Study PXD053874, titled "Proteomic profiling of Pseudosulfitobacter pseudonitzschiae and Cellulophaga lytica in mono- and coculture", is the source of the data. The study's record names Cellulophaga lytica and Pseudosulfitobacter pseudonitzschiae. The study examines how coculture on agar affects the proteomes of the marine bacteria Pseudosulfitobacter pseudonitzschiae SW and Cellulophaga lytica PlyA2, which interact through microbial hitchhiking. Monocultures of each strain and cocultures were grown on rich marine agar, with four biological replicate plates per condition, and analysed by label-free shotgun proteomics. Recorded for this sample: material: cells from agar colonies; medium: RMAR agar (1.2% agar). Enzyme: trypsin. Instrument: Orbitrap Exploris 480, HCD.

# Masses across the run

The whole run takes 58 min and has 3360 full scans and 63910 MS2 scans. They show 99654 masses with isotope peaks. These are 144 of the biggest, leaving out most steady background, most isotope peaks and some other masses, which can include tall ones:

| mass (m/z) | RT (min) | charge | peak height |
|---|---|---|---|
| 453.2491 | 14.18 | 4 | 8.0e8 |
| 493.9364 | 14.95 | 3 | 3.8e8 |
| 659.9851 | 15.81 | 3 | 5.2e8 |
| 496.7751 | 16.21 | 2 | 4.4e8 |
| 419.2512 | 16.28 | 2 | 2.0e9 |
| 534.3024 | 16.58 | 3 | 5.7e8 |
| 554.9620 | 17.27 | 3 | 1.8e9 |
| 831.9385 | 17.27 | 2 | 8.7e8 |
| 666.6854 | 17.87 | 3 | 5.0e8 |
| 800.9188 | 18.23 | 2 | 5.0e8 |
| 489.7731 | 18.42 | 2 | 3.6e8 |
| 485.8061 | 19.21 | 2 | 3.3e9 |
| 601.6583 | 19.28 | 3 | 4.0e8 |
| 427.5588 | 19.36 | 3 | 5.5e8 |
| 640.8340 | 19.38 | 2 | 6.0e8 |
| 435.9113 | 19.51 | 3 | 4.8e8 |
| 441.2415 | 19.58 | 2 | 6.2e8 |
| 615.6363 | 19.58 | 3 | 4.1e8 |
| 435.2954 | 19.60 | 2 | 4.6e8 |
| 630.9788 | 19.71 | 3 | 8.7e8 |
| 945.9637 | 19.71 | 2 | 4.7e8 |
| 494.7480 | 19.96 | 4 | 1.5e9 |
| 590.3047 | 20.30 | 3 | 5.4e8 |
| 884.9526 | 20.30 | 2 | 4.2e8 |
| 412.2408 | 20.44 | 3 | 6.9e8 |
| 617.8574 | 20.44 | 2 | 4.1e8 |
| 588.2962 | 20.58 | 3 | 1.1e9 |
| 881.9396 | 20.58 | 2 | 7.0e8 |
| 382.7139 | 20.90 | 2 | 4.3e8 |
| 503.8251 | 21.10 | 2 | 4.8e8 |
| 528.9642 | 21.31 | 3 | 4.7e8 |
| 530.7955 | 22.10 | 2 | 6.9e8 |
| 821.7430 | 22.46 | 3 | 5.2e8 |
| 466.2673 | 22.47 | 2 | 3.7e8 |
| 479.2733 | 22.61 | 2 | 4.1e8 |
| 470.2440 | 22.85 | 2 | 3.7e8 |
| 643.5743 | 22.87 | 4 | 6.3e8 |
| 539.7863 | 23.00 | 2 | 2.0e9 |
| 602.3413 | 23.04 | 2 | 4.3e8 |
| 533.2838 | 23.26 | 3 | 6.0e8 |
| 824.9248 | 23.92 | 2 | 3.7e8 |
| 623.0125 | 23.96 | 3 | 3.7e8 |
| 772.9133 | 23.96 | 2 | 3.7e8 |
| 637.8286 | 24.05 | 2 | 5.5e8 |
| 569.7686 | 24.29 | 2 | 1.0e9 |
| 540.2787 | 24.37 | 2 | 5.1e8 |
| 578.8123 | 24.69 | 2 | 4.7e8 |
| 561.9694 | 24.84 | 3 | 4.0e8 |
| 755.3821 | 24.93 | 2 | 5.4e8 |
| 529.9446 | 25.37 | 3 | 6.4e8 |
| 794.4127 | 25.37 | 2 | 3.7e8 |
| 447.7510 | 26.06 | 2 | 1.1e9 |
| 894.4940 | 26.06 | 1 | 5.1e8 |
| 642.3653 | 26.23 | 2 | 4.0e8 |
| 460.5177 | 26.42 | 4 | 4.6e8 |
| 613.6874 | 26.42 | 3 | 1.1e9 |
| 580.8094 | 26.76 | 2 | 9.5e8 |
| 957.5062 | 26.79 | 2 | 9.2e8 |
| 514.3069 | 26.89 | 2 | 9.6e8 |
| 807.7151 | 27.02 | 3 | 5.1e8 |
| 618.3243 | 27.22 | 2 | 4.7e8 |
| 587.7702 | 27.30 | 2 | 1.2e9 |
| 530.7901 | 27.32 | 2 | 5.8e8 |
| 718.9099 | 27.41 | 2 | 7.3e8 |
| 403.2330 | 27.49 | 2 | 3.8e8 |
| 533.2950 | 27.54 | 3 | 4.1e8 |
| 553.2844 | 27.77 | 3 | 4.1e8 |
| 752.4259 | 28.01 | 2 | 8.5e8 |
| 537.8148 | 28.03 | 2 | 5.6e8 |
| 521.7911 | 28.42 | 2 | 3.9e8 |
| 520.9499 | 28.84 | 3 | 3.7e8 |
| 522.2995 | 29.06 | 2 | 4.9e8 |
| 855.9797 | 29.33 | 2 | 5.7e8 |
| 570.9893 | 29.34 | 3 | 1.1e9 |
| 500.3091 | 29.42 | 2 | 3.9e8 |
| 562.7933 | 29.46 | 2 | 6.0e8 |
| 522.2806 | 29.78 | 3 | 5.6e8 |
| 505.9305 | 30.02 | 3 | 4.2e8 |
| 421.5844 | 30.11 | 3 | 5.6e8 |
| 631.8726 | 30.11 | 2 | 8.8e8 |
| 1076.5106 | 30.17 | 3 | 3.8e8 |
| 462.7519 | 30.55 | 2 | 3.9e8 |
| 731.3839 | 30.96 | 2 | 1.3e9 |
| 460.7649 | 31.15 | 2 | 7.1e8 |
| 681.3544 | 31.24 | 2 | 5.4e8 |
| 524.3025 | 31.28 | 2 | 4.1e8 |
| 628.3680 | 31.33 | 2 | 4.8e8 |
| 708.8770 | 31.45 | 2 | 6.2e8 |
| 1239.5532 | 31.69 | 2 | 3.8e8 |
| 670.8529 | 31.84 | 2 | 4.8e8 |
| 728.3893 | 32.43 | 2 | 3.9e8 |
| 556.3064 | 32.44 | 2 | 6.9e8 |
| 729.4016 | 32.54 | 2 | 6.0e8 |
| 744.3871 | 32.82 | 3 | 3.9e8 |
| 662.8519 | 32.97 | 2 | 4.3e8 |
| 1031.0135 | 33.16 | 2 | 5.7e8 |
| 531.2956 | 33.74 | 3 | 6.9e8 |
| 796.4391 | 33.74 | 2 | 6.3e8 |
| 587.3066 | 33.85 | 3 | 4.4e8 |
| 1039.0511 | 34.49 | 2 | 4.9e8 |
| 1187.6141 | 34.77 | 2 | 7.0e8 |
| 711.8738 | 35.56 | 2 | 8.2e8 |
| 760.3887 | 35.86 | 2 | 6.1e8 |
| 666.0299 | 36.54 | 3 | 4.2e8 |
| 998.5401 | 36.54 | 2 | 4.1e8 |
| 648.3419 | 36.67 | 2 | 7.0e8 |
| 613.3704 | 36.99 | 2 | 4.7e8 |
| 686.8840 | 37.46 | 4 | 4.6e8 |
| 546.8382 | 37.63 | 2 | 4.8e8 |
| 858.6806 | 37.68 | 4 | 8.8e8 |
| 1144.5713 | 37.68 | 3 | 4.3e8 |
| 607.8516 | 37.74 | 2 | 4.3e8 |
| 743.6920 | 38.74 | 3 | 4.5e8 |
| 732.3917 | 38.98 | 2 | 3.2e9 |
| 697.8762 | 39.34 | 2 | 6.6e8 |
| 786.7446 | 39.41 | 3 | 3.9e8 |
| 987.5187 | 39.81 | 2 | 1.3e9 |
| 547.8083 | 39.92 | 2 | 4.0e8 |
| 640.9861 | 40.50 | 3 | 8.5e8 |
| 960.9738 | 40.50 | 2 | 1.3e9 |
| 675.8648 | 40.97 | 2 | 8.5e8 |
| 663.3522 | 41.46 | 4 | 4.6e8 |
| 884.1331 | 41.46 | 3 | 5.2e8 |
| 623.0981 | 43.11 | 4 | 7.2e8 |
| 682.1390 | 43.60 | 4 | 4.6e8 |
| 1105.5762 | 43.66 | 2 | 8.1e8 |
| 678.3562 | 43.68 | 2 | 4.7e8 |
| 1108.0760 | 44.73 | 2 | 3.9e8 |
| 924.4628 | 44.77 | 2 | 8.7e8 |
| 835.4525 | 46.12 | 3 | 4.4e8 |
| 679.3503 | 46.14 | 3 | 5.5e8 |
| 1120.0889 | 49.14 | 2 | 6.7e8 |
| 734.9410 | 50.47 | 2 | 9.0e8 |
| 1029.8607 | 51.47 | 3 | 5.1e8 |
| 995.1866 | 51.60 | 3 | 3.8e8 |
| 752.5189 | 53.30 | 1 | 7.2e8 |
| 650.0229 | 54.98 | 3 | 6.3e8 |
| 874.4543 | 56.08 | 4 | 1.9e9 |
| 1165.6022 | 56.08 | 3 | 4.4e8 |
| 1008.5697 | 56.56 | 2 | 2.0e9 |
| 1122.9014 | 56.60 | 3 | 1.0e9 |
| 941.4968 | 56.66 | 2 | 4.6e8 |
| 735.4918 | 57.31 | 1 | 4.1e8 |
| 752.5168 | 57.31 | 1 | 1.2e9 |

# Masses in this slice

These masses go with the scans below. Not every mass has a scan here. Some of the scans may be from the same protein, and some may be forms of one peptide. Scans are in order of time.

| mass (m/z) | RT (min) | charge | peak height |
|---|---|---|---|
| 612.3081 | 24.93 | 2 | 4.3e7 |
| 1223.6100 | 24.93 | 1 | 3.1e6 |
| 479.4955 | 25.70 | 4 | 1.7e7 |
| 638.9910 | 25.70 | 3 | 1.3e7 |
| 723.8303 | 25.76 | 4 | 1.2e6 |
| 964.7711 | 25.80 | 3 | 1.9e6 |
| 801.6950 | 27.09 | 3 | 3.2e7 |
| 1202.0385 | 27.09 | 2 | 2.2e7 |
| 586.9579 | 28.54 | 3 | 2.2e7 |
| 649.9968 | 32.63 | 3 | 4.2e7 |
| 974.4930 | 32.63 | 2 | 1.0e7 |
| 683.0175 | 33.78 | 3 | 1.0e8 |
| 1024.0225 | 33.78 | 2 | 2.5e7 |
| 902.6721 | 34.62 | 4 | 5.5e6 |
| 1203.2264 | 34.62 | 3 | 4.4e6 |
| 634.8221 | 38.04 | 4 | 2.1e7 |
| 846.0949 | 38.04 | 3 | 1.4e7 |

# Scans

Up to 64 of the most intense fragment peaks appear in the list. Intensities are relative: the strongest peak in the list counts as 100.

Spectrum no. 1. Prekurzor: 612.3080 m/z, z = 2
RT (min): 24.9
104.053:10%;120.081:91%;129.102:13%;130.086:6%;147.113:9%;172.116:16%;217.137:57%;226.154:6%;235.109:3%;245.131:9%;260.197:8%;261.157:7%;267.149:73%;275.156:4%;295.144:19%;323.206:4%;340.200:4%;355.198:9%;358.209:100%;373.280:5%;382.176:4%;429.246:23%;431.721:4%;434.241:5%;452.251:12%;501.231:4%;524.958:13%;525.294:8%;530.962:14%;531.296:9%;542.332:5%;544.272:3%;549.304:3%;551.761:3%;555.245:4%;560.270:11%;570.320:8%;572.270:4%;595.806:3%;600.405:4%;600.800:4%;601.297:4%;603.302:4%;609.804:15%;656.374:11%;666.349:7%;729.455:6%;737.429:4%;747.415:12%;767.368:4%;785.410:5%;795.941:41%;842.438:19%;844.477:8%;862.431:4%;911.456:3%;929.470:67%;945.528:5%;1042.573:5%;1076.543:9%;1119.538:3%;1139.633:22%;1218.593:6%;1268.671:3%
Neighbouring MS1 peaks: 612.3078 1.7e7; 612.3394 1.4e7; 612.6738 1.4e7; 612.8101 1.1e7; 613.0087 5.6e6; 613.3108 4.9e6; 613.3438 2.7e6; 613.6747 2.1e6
Proposed peptides:
  FFSGENLAPGGK | 99%
Labelled peaks:
120.081  imm F
129.102  y1-H2O+
130.086  y1-NH3+
147.113  y1+
235.109  int(FS)
261.157  y3+
267.149  a2+
295.144  b2+
340.200  y4-H2O+
358.209  y4+
382.176  b3+
429.246  y5+
542.332  y6+
603.302  precursor-H2O++
656.374  y7+
785.410  y8+
842.438  y9+
911.456  y10-H2O+
929.470  y10+
1076.543  y11+
Looks chimeric with: MLPPKEPPTDEQVILK/3 at m/z 612.34, with b2+ 245.131, y2+ 260.197, y3+ 373.280, y5+ 600.405, y6+ 729.455, y7+ 844.477, y8+ 945.528, y9+ 1042.573, y10+ 1139.633, y11+ 1268.671

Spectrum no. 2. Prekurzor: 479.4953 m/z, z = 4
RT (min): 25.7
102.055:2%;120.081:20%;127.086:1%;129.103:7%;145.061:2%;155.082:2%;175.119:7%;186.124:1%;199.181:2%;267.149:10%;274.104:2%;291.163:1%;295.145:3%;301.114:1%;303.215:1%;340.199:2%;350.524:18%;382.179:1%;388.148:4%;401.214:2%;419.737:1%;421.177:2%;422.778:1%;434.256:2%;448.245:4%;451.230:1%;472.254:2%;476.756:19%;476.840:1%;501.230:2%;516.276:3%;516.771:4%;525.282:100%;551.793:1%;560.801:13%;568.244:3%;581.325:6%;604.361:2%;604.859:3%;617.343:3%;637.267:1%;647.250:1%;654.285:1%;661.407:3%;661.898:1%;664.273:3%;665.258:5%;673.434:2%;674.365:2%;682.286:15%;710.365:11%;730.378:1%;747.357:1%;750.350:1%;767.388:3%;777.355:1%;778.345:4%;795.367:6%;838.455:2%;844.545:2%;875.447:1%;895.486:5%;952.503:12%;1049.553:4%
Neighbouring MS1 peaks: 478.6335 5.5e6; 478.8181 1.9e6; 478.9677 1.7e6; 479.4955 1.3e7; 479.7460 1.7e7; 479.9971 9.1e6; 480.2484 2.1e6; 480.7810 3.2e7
Against scan 1, this peptide measures about 691.35 Da heavier. The peaks in common include scan 1's b2+ and b3+. Moved by the same mass: scan 1's y1+ to 838.455 (y6+ here), y3+ to 952.503 (y8+ here), y4+ to 1049.553 (y9+ here).
Proposed peptides:
  FFSGENLAPGGKEFMKR | 99%
Labelled peaks:
102.055  imm E
120.081  imm F
127.086  int(PG-CO)
145.061  int(SG)
155.082  int(PG)
175.119  y1+
186.124  int(GK)
267.149  a2+
274.104  int(SGE)
291.163  y4++
295.145  b2+
301.114  int(GEN)
303.215  y2+
340.199  int(PGGK)
350.524  y9+++
382.179  b3+
388.148  int(SGEN)
419.737  y6++
434.256  y3+
448.245  y7++
476.756  y8++
516.276  y9-H2O++
516.771  y9-NH3++
525.282  y9++
551.793  y10-H2O++
560.801  y10++
568.244  b5+
581.325  y4+
617.343  y11++
654.285  a6+
664.273  b6-H2O+
665.258  b6-NH3+
674.365  y12++
682.286  b6+
710.365  y5+
730.378  y13-NH3++
767.388  y14++
777.355  b7-H2O+
778.345  b7-NH3+
795.367  b7+
838.455  y6+
875.447  y16-H2O++
895.486  y7+
952.503  y8+
1049.553  y9+

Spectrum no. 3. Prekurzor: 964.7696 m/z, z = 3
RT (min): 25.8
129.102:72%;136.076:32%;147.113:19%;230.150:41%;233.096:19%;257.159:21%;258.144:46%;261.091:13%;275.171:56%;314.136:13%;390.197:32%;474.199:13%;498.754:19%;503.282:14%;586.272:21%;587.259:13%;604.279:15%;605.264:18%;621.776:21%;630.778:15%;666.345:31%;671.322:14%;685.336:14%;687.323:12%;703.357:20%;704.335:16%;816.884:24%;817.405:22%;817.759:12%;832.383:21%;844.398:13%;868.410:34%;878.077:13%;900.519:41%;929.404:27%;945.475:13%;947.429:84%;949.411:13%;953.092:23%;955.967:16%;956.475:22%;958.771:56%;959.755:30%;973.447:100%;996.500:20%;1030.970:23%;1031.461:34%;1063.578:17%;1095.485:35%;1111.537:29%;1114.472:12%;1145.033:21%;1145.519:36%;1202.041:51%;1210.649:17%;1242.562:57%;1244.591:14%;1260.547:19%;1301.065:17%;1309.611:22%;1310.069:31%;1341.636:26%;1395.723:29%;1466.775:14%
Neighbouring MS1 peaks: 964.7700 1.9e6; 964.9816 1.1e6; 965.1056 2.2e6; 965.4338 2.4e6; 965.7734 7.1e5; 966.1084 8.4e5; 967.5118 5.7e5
Proposed peptides:
  EMTKNVEDPTDYQVMDKSDYLDQK | 99%
Labelled peaks:
129.102  y1-H2O+
136.076  imm Y
147.113  y1+
230.150  int(TK)
233.096  a2+
257.159  y2-H2O+
258.144  y2-NH3+
261.091  b2+
275.171  y2+
314.136  int(DPT)
390.197  y3+
498.754  y8++
503.282  y4+
586.272  b5-H2O+
587.259  b5-NH3+
604.279  b5+
630.778  b11++
666.345  y5+
671.322  y11++
685.336  b6-H2O+
703.357  b6+
816.884  y13++
832.383  b7+
844.398  y21+++
868.410  y7+
878.077  y22+++
929.404  b8-H2O+
947.429  b8+
958.771  precursor-H2O+++
973.447  y16++
996.500  y8+
1030.970  y17++
1095.485  y18++
1111.537  y9+
1145.033  y19++
1145.519  b10+
1202.041  y20++
1242.562  y10+
1260.547  b11+
1301.065  b22-NH3++
1341.636  y11+

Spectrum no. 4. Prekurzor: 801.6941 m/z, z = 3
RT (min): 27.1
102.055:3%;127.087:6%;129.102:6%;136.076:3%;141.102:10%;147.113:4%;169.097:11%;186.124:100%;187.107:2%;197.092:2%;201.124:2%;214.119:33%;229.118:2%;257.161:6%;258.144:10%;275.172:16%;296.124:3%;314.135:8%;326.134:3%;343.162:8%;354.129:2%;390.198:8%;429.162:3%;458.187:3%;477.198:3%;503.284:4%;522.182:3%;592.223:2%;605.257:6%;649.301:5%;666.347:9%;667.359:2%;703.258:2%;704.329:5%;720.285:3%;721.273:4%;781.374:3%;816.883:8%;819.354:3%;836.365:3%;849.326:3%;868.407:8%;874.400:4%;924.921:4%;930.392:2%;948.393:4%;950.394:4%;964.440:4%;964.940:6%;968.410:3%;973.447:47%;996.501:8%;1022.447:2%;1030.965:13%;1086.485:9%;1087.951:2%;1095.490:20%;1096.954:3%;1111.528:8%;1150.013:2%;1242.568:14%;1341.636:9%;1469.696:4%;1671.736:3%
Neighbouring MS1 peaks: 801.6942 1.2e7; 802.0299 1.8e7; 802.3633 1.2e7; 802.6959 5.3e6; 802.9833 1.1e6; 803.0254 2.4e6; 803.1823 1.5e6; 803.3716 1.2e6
Relative to scan 3, the neutral mass is about 489.23 Da lighter. The peaks in common include scan 3's y8+, y9+, y10+, y11+, y13++, y16++, y17++ and y18++. Moved by the same mass: scan 3's b7+ to 343.162 (b3+ here).
Proposed peptides:
  NVEDPTDYQVMDKSDYLDQK | 99%
Labelled peaks:
102.055  imm E
129.102  y1-H2O+
136.076  imm Y
147.113  y1+
186.124  a2+
197.092  b2-NH3+
201.124  int(VE-CO)
214.119  b2+
229.118  int(VE)
257.161  y2-H2O+
258.144  y2-NH3+
275.172  y2+
296.124  int(DPT-H2O)
314.135  int(DPT)
326.134  b3-NH3+
343.162  b3+
390.198  y3+
429.162  int(DPTD)
458.187  b4+
477.198  int(PTDY)
503.284  y4+
605.257  int(PTDYQ)
666.347  y5+
704.329  int(PTDYQV)
781.374  y6+
816.883  y13++
868.407  y7+
874.400  y14++
924.921  y15++
964.440  y16-H2O++
964.940  y16-NH3++
973.447  y16++
996.501  y8+
1022.447  y17-NH3++
1030.965  y17++
1086.485  y18-H2O++
1095.490  y18++
1111.528  y9+
1242.568  y10+
1341.636  y11+
1469.696  y12+

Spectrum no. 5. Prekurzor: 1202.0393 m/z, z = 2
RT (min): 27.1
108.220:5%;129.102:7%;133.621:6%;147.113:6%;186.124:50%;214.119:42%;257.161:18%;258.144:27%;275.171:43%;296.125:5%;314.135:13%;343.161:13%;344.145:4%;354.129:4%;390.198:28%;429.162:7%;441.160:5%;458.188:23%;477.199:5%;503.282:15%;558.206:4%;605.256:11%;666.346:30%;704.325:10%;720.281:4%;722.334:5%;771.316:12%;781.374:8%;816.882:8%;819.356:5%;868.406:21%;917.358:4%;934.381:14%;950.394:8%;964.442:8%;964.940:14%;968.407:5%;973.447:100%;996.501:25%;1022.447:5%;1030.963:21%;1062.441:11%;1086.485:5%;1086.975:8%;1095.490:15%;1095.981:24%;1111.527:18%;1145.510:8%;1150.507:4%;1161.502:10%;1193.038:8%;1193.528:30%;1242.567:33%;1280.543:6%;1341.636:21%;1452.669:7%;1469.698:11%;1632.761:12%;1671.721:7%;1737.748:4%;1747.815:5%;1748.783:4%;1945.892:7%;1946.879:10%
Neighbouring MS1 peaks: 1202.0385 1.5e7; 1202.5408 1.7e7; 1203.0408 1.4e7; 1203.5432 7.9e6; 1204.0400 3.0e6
The same neutral mass as scan 4, at another charge and at about the same time. The peaks in common include scan 4's y9+, y10+, y11+, y12+, y13++, y16++, y17++ and y18++.
Proposed peptides:
  NVEDPTDYQVMDKSDYLDQK | 99%
Labelled peaks:
129.102  y1-H2O+
147.113  y1+
186.124  a2+
214.119  b2+
257.161  y2-H2O+
258.144  y2-NH3+
275.171  y2+
296.125  int(DPT-H2O)
314.135  int(DPT)
343.161  b3+
344.145  int(VED)
390.198  y3+
429.162  int(DPTD)
441.160  b4-NH3+
458.188  b4+
477.199  int(PTDY)
503.282  y4+
605.256  int(PTDYQ)
666.346  y5+
704.325  int(PTDYQV)
771.316  b7+
781.374  y6+
816.882  y13++
868.406  y7+
917.358  b8-NH3+
934.381  b8+
964.442  y16-H2O++
964.940  y16-NH3++
973.447  y16++
996.501  y8+
1022.447  y17-NH3++
1030.963  y17++
1062.441  b9+
1086.485  y18-H2O++
1086.975  y18-NH3++
1095.490  y18++
1111.527  y9+
1161.502  b10+
1193.038  precursor-H2O++
1193.528  precursor-NH3++
1242.567  y10+
1341.636  y11+
1452.669  y12-NH3+
1469.698  y12+
1632.761  y13+
1945.892  y16+
1946.879  y16+ 13C

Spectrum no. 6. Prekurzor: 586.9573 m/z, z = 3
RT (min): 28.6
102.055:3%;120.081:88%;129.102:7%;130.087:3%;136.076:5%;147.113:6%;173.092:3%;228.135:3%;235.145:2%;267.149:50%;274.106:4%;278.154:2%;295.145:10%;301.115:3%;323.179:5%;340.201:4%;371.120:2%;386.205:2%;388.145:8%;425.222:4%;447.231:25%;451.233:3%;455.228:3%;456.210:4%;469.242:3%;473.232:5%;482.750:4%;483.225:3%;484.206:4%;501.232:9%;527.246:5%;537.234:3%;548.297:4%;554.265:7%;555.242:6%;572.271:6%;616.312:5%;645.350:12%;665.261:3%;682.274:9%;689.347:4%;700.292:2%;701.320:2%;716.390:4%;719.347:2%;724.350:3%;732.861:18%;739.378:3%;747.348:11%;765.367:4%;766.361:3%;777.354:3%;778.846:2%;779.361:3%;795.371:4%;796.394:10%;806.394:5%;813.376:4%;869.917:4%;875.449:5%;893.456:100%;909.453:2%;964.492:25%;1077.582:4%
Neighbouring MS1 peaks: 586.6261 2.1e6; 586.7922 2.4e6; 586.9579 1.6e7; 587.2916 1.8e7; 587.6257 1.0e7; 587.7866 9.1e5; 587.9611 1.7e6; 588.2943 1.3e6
Relative to scan 2, the neutral mass is about 156.10 Da lighter. The peaks in common include scan 2's b2+ and b7+. Moved by the same mass: that scan's y2+ to 147.113 (y1+ here), y3+ to 278.154 (y2+ here), y4+ to 425.222 (y3+ here), y5+ to 554.265 (y4+ here), y7+ to 739.378 (y6+ here).
Proposed peptides:
  FFSGENLAPGGKEFMK | 99%
Labelled peaks:
102.055  imm E
120.081  imm F
129.102  y1-H2O+
130.087  y1-NH3+
147.113  y1+
228.135  int(NL)
267.149  a2+
274.106  int(SGE)
278.154  y2+
295.145  b2+
301.115  int(GEN)
340.201  int(PGGK)
388.145  int(SGEN)
425.222  y3+
447.231  y8++
469.242  int(PGGKE)
482.750  y9++
537.234  y4-NH3+
554.265  y4+
616.312  int(PGGKEF)
665.261  b6-NH3+
689.347  y13++
724.350  y14-NH3++
732.861  y14++
739.378  y6+
777.354  b7-H2O+
795.371  b7+
806.394  y15++
875.449  y8-H2O+
893.456  y8+
964.492  y9+
1077.582  y10+

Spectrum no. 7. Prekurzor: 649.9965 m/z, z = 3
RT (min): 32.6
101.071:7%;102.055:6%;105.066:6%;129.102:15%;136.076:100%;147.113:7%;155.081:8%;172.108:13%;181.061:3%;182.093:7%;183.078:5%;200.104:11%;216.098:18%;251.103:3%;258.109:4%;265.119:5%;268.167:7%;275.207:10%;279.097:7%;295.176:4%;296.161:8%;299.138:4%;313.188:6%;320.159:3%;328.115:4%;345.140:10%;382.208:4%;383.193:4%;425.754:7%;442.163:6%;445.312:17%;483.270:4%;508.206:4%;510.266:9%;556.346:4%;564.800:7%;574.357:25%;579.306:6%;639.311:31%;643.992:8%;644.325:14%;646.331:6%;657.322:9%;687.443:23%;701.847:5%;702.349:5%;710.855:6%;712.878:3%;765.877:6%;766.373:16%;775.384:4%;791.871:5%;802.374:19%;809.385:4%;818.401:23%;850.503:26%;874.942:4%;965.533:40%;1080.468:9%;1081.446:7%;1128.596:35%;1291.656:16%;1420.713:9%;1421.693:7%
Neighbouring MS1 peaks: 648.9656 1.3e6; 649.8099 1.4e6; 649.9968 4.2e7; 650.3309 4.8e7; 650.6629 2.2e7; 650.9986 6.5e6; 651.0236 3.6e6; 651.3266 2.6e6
Proposed peptides:
  QAISQEYYDYLEGLKK | 99%
Labelled peaks:
101.071  a1+
102.055  imm E
129.102  y1-H2O+
136.076  imm Y
147.113  y1+
172.108  a2+
182.093  b2-H2O+
183.078  b2-NH3+
200.104  b2+
216.098  int(SQ)
251.103  int(YD-CO)
258.109  int(QE)
275.207  y2+
279.097  int(YD)
295.176  b3-H2O+
296.161  b3-NH3+
313.188  b3+
345.140  int(SQE)
382.208  b4-H2O+
383.193  b4-NH3+
425.754  y7++
442.163  int(YYD)
445.312  y4+
483.270  y8++
508.206  int(SQEY)
510.266  b5-H2O+
556.346  y5-H2O+
564.800  y9++
574.357  y5+
639.311  b6-H2O+
643.992  precursor-H2O+++
644.325  precursor-NH3+++
646.331  y10++
657.322  b6+
687.443  y6+
701.847  y11-H2O++
702.349  y11-H2O++ 13C
710.855  y11++
765.877  y12-H2O++
766.373  y12-NH3++
802.374  b7-H2O+
818.401  y13++
850.503  y7+
874.942  y14++
965.533  y8+
1080.468  b9-H2O+
1081.446  b9-NH3+
1128.596  y9+
1291.656  y10+
1420.713  y11+

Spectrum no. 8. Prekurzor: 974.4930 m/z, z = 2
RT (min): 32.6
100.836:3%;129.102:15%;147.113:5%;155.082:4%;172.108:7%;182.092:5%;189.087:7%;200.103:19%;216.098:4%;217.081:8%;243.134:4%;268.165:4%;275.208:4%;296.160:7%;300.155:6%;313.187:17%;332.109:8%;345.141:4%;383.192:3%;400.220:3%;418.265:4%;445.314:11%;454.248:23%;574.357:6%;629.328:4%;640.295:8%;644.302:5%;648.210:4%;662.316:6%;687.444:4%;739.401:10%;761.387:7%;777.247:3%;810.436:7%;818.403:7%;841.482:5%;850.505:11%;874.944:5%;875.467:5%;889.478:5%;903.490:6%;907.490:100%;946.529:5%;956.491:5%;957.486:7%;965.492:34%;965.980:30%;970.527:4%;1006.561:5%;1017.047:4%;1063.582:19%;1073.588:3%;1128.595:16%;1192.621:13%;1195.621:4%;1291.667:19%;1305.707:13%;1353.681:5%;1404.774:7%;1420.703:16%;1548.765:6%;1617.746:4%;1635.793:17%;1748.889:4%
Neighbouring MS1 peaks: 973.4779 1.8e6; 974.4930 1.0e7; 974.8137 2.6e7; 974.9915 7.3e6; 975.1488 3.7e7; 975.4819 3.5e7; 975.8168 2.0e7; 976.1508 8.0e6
Same neutral mass as scan 7, at another charge and at about the same time. Recurring here: that scan's y5+, y6+, y7+, y9+, y10+, y11+, y13++ and y14++.
Proposed peptides:
  QAISQEYYDYLEGLKK | 99%
Labelled peaks:
129.102  y1-H2O+
147.113  y1+
172.108  a2+
182.092  b2-H2O+
200.103  b2+
216.098  int(SQ)
243.134  int(LE)
275.208  y2+
296.160  b3-NH3+
300.155  int(LEG)
313.187  b3+
345.141  int(SQE)
383.192  b4-NH3+
400.220  b4+
445.314  y4+
574.357  y5+
640.295  b6-NH3+
687.444  y6+
818.403  y13++
850.505  y7+
874.944  y14++
965.492  precursor-H2O++
965.980  precursor-NH3++
1128.595  y9+
1291.667  y10+
1420.703  y11+
1548.765  y12+
1635.793  y13+
1748.889  y14+

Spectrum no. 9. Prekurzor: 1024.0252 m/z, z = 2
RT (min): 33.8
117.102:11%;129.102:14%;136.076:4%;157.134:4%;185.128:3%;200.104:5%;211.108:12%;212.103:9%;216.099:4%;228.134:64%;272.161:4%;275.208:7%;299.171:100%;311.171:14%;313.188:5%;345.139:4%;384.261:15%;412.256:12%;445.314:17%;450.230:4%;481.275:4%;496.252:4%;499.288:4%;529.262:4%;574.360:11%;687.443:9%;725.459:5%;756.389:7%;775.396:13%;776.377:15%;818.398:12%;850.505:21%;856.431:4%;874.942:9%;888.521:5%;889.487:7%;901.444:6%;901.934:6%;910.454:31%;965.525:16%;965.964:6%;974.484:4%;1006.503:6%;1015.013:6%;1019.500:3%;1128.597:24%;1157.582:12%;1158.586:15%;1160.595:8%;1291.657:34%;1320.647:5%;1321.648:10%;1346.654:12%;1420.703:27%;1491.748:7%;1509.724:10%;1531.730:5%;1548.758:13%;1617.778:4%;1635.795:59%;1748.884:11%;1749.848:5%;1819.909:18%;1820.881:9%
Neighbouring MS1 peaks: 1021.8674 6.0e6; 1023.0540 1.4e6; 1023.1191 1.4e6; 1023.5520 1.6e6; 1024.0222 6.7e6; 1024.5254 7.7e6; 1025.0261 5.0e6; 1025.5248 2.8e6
Relative to scan 8, the neutral mass is about 99.06 Da heavier. Recurring here: scan 8's y9+, y10+, y11+, y12+, y13+, y13++, y14+ and y14++. Moved by the same mass: that scan's b2+ to 299.171 (b3+ here), b3+ to 412.256 (b4+ here), b4+ to 499.288 (b5+ here).
Proposed peptides:
  VQAISQEYYDYLEGLKK | 99%
Labelled peaks:
129.102  y1-H2O+
136.076  imm Y
157.134  int(AI-CO)
185.128  int(AI)
200.104  int(QA)
211.108  b2-NH3+
216.099  int(SQ)
228.134  b2+
272.161  int(AIS)
275.208  y2+
299.171  b3+
313.188  int(QAI)
345.139  int(SQE)
384.261  a4+
412.256  b4+
445.314  y4+
481.275  b5-H2O+
499.288  b5+
574.360  y5+
687.443  y6+
756.389  b7+
818.398  y13++
850.505  y7+
874.942  y14++
901.444  b8-H2O+
910.454  y15++
965.525  y8+
974.484  y16++
1015.013  precursor-H2O++
1128.597  y9+
1291.657  y10+
1420.703  y11+
1531.730  y12-NH3+
1548.758  y12+
1617.778  y13-H2O+
1635.795  y13+
1748.884  y14+
1819.909  y15+
Looks chimeric with: KIAELGIYPAVDPLDSTSR/2 at m/z 1023.05, with y4+ 450.230, b7+ 725.459, y7+ 775.396, b8+ 888.521, y11+ 1157.582, y12+ 1320.647

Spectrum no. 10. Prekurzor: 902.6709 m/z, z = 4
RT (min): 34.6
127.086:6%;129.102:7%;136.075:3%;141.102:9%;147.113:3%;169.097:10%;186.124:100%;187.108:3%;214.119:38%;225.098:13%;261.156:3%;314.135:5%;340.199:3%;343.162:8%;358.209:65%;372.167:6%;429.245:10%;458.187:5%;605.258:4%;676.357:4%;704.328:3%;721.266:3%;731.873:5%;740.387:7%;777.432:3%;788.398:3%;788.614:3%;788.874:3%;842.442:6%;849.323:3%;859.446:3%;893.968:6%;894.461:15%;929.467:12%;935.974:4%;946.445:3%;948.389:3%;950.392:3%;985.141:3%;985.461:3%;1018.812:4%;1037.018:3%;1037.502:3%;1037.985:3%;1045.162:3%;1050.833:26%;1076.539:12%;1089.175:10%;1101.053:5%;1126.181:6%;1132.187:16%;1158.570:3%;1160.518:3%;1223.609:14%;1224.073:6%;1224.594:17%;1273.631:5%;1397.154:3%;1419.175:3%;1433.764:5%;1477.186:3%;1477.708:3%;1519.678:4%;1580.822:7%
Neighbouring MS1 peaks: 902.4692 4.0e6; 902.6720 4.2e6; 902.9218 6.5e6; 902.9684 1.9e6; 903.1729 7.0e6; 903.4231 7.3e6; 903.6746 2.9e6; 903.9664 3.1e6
Against scan 5, the neutral mass is about 1204.59 Da heavier. Recurring here: that scan's b2+, b3+, b4+ and y1+. Shifted by that mass, divided by the ion's charge: that scan's y13++ to 1419.175 (y25++ here).
Proposed peptides:
  NVEDPTDYQVMDKSDYLDQKFFSGENLAPGGK | 99%
Labelled peaks:
129.102  y1-H2O+
136.075  imm Y
141.102  int(AP-CO)
147.113  y1+
169.097  int(AP)
186.124  a2+
187.108  y2-NH3+
214.119  b2+
261.156  y3+
314.135  int(DPT)
340.199  y4-H2O+
343.162  b3+
358.209  y4+
429.245  y5+
458.187  b4+
605.258  int(PTDYQ)
676.357  y13++
704.328  int(PTDYQV)
731.873  y14-NH3++
740.387  y14++
842.442  y9+
929.467  y10+
935.974  y17++
946.445  y25+++
1037.018  y19++
1050.833  y28+++
1076.539  y11+
1089.175  y29+++
1101.053  y20++
1132.187  y30+++
1158.570  y21++
1223.609  y12+
1224.073  y22++
1273.631  y23++
1419.175  y25++

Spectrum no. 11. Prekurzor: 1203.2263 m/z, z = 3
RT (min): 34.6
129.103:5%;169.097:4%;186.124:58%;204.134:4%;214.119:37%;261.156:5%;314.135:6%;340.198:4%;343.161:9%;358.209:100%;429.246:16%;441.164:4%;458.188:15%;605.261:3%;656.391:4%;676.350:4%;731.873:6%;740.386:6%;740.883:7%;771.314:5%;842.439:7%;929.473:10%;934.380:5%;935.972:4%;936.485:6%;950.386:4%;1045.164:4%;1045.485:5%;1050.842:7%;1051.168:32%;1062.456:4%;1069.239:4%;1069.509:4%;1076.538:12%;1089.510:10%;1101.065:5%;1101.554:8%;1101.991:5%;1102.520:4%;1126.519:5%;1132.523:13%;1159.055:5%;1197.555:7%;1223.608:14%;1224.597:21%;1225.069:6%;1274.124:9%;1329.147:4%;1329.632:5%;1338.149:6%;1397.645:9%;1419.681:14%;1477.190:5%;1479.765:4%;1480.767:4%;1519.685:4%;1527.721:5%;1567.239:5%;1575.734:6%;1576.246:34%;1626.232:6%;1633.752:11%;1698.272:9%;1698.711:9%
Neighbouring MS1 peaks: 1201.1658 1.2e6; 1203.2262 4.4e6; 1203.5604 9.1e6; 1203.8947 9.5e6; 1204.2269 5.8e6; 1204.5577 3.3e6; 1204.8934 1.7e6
Same neutral mass as scan 10, in a different charge state and at about the same time. The peaks in common include scan 10's y5+, y9+, y10+, y11+, y12+, y13++, y14++ and y17++.
Proposed peptides:
  NVEDPTDYQVMDKSDYLDQKFFSGENLAPGGK | 99%
Labelled peaks:
129.103  y1-H2O+
169.097  int(AP)
186.124  a2+
204.134  y2+
214.119  b2+
261.156  y3+
314.135  int(DPT)
340.198  y4-H2O+
343.161  b3+
358.209  y4+
429.246  y5+
441.164  b4-NH3+
458.188  b4+
605.261  int(PTDYQ)
676.350  y13++
731.873  y14-NH3++
740.386  y14++
740.883  y14++ 13C
771.314  b7+
842.439  y9+
929.473  y10+
934.380  b8+
935.972  y17++
1076.538  y11+
1197.555  precursor-NH3+++
1223.608  y12+
1329.147  y24-NH3++
1479.765  y14+
1480.767  y14+ 13C
1567.239  y28-NH3++
1575.734  y28++

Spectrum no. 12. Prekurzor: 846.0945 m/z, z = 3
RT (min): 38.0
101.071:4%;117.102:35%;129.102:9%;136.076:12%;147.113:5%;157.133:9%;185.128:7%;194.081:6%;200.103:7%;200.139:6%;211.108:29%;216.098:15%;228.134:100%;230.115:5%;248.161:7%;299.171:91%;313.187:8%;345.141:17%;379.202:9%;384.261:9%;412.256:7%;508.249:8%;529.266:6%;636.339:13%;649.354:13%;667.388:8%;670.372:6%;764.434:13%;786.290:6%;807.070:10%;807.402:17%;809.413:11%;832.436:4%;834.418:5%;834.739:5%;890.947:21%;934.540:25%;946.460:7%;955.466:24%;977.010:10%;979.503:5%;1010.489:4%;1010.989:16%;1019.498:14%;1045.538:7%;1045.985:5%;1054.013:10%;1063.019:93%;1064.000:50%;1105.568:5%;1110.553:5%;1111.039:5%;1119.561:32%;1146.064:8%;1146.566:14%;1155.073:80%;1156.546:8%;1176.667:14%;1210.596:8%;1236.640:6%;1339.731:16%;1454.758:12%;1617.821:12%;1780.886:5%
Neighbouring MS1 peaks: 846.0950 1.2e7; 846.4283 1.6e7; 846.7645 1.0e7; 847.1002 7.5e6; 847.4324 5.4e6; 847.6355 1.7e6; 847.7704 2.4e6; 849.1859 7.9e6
Relative to scan 9, this peptide measures about 489.23 Da heavier. Shared peaks include that scan's b2+, b3+ and b4+. Shifted by that mass: scan 9's y2+ to 764.434 (y6+ here), y4+ to 934.540 (y8+ here), y6+ to 1176.667 (y10+ here), y7+ to 1339.731 (y11+ here), y8+ to 1454.758 (y12+ here).
Proposed peptides:
  VQAISQEYYDYLEGLKKEMTK | 99%
Labelled peaks:
101.071  imm Q
129.102  y1-H2O+
136.076  imm Y
147.113  y1+
157.133  int(AI-CO)
185.128  int(AI)
200.103  int(QA)
200.139  a2+
211.108  b2-NH3+
216.098  int(SQ)
228.134  b2+
248.161  y2+
299.171  b3+
313.187  int(QAI)
345.141  int(SQE)
379.202  y3+
384.261  a4+
412.256  b4+
508.249  y4+
636.339  y5+
670.372  y11++
764.434  y6+
809.413  y13++
890.947  y14++
934.540  y8+
946.460  y15-H2O++
955.466  y15++
1010.489  y16-H2O++
1010.989  y16-NH3++
1019.498  y16++
1054.013  y17-H2O++
1063.019  y17++
1110.553  y18-H2O++
1111.039  y18-NH3++
1119.561  y18++
1146.064  y19-H2O++
1146.566  y19-NH3++
1155.073  y19++
1176.667  y10+
1210.596  y20-NH3++
1339.731  y11+
1454.758  y12+
1617.821  y13+
1780.886  y14+

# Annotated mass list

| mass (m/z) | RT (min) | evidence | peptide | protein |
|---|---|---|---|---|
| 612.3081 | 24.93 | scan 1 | FFSGENLAPGGK | Gliding motility-associated protein GldM (F0RCB2) |
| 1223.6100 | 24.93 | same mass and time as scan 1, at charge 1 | FFSGENLAPGGK | Gliding motility-associated protein GldM (F0RCB2) |
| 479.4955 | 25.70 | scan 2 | FFSGENLAPGGKEFMKR | Gliding motility-associated protein GldM (F0RCB2) |
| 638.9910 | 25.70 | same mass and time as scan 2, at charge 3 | FFSGENLAPGGKEFMKR | Gliding motility-associated protein GldM (F0RCB2) |
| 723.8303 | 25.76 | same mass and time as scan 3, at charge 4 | EMTKNVEDPTDYQVMDKSDYLDQK | Gliding motility-associated protein GldM (F0RCB2) |
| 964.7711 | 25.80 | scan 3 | EMTKNVEDPTDYQVMDKSDYLDQK | Gliding motility-associated protein GldM (F0RCB2) |
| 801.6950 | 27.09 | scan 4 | NVEDPTDYQVMDKSDYLDQK | Gliding motility-associated protein GldM (F0RCB2) |
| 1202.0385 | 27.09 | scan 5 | NVEDPTDYQVMDKSDYLDQK | Gliding motility-associated protein GldM (F0RCB2) |
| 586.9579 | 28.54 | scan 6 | FFSGENLAPGGKEFMK | Gliding motility-associated protein GldM (F0RCB2) |
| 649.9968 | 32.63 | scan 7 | QAISQEYYDYLEGLKK | Gliding motility-associated protein GldM (F0RCB2) |
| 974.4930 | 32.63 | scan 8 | QAISQEYYDYLEGLKK | Gliding motility-associated protein GldM (F0RCB2) |
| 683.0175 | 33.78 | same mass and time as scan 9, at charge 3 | VQAISQEYYDYLEGLKK | Gliding motility-associated protein GldM (F0RCB2) |
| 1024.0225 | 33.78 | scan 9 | VQAISQEYYDYLEGLKK | Gliding motility-associated protein GldM (F0RCB2) |
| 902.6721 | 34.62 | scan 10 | NVEDPTDYQVMDKSDYLDQKFFSGENLAPGGK | Gliding motility-associated protein GldM (F0RCB2) |
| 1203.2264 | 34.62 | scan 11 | NVEDPTDYQVMDKSDYLDQKFFSGENLAPGGK | Gliding motility-associated protein GldM (F0RCB2) |
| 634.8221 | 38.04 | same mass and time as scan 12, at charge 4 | VQAISQEYYDYLEGLKKEMTK | Gliding motility-associated protein GldM (F0RCB2) |
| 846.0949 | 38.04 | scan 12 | VQAISQEYYDYLEGLKKEMTK | Gliding motility-associated protein GldM (F0RCB2) |

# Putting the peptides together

- Scans 1, 2, 3, 4, 5, 6, 7, 8, 9, 10, 11 and 12: 9 peptides of Gliding motility-associated protein GldM (Celly_0757, F0RCB2). These scans cover residues 82-139 of its 519 residues.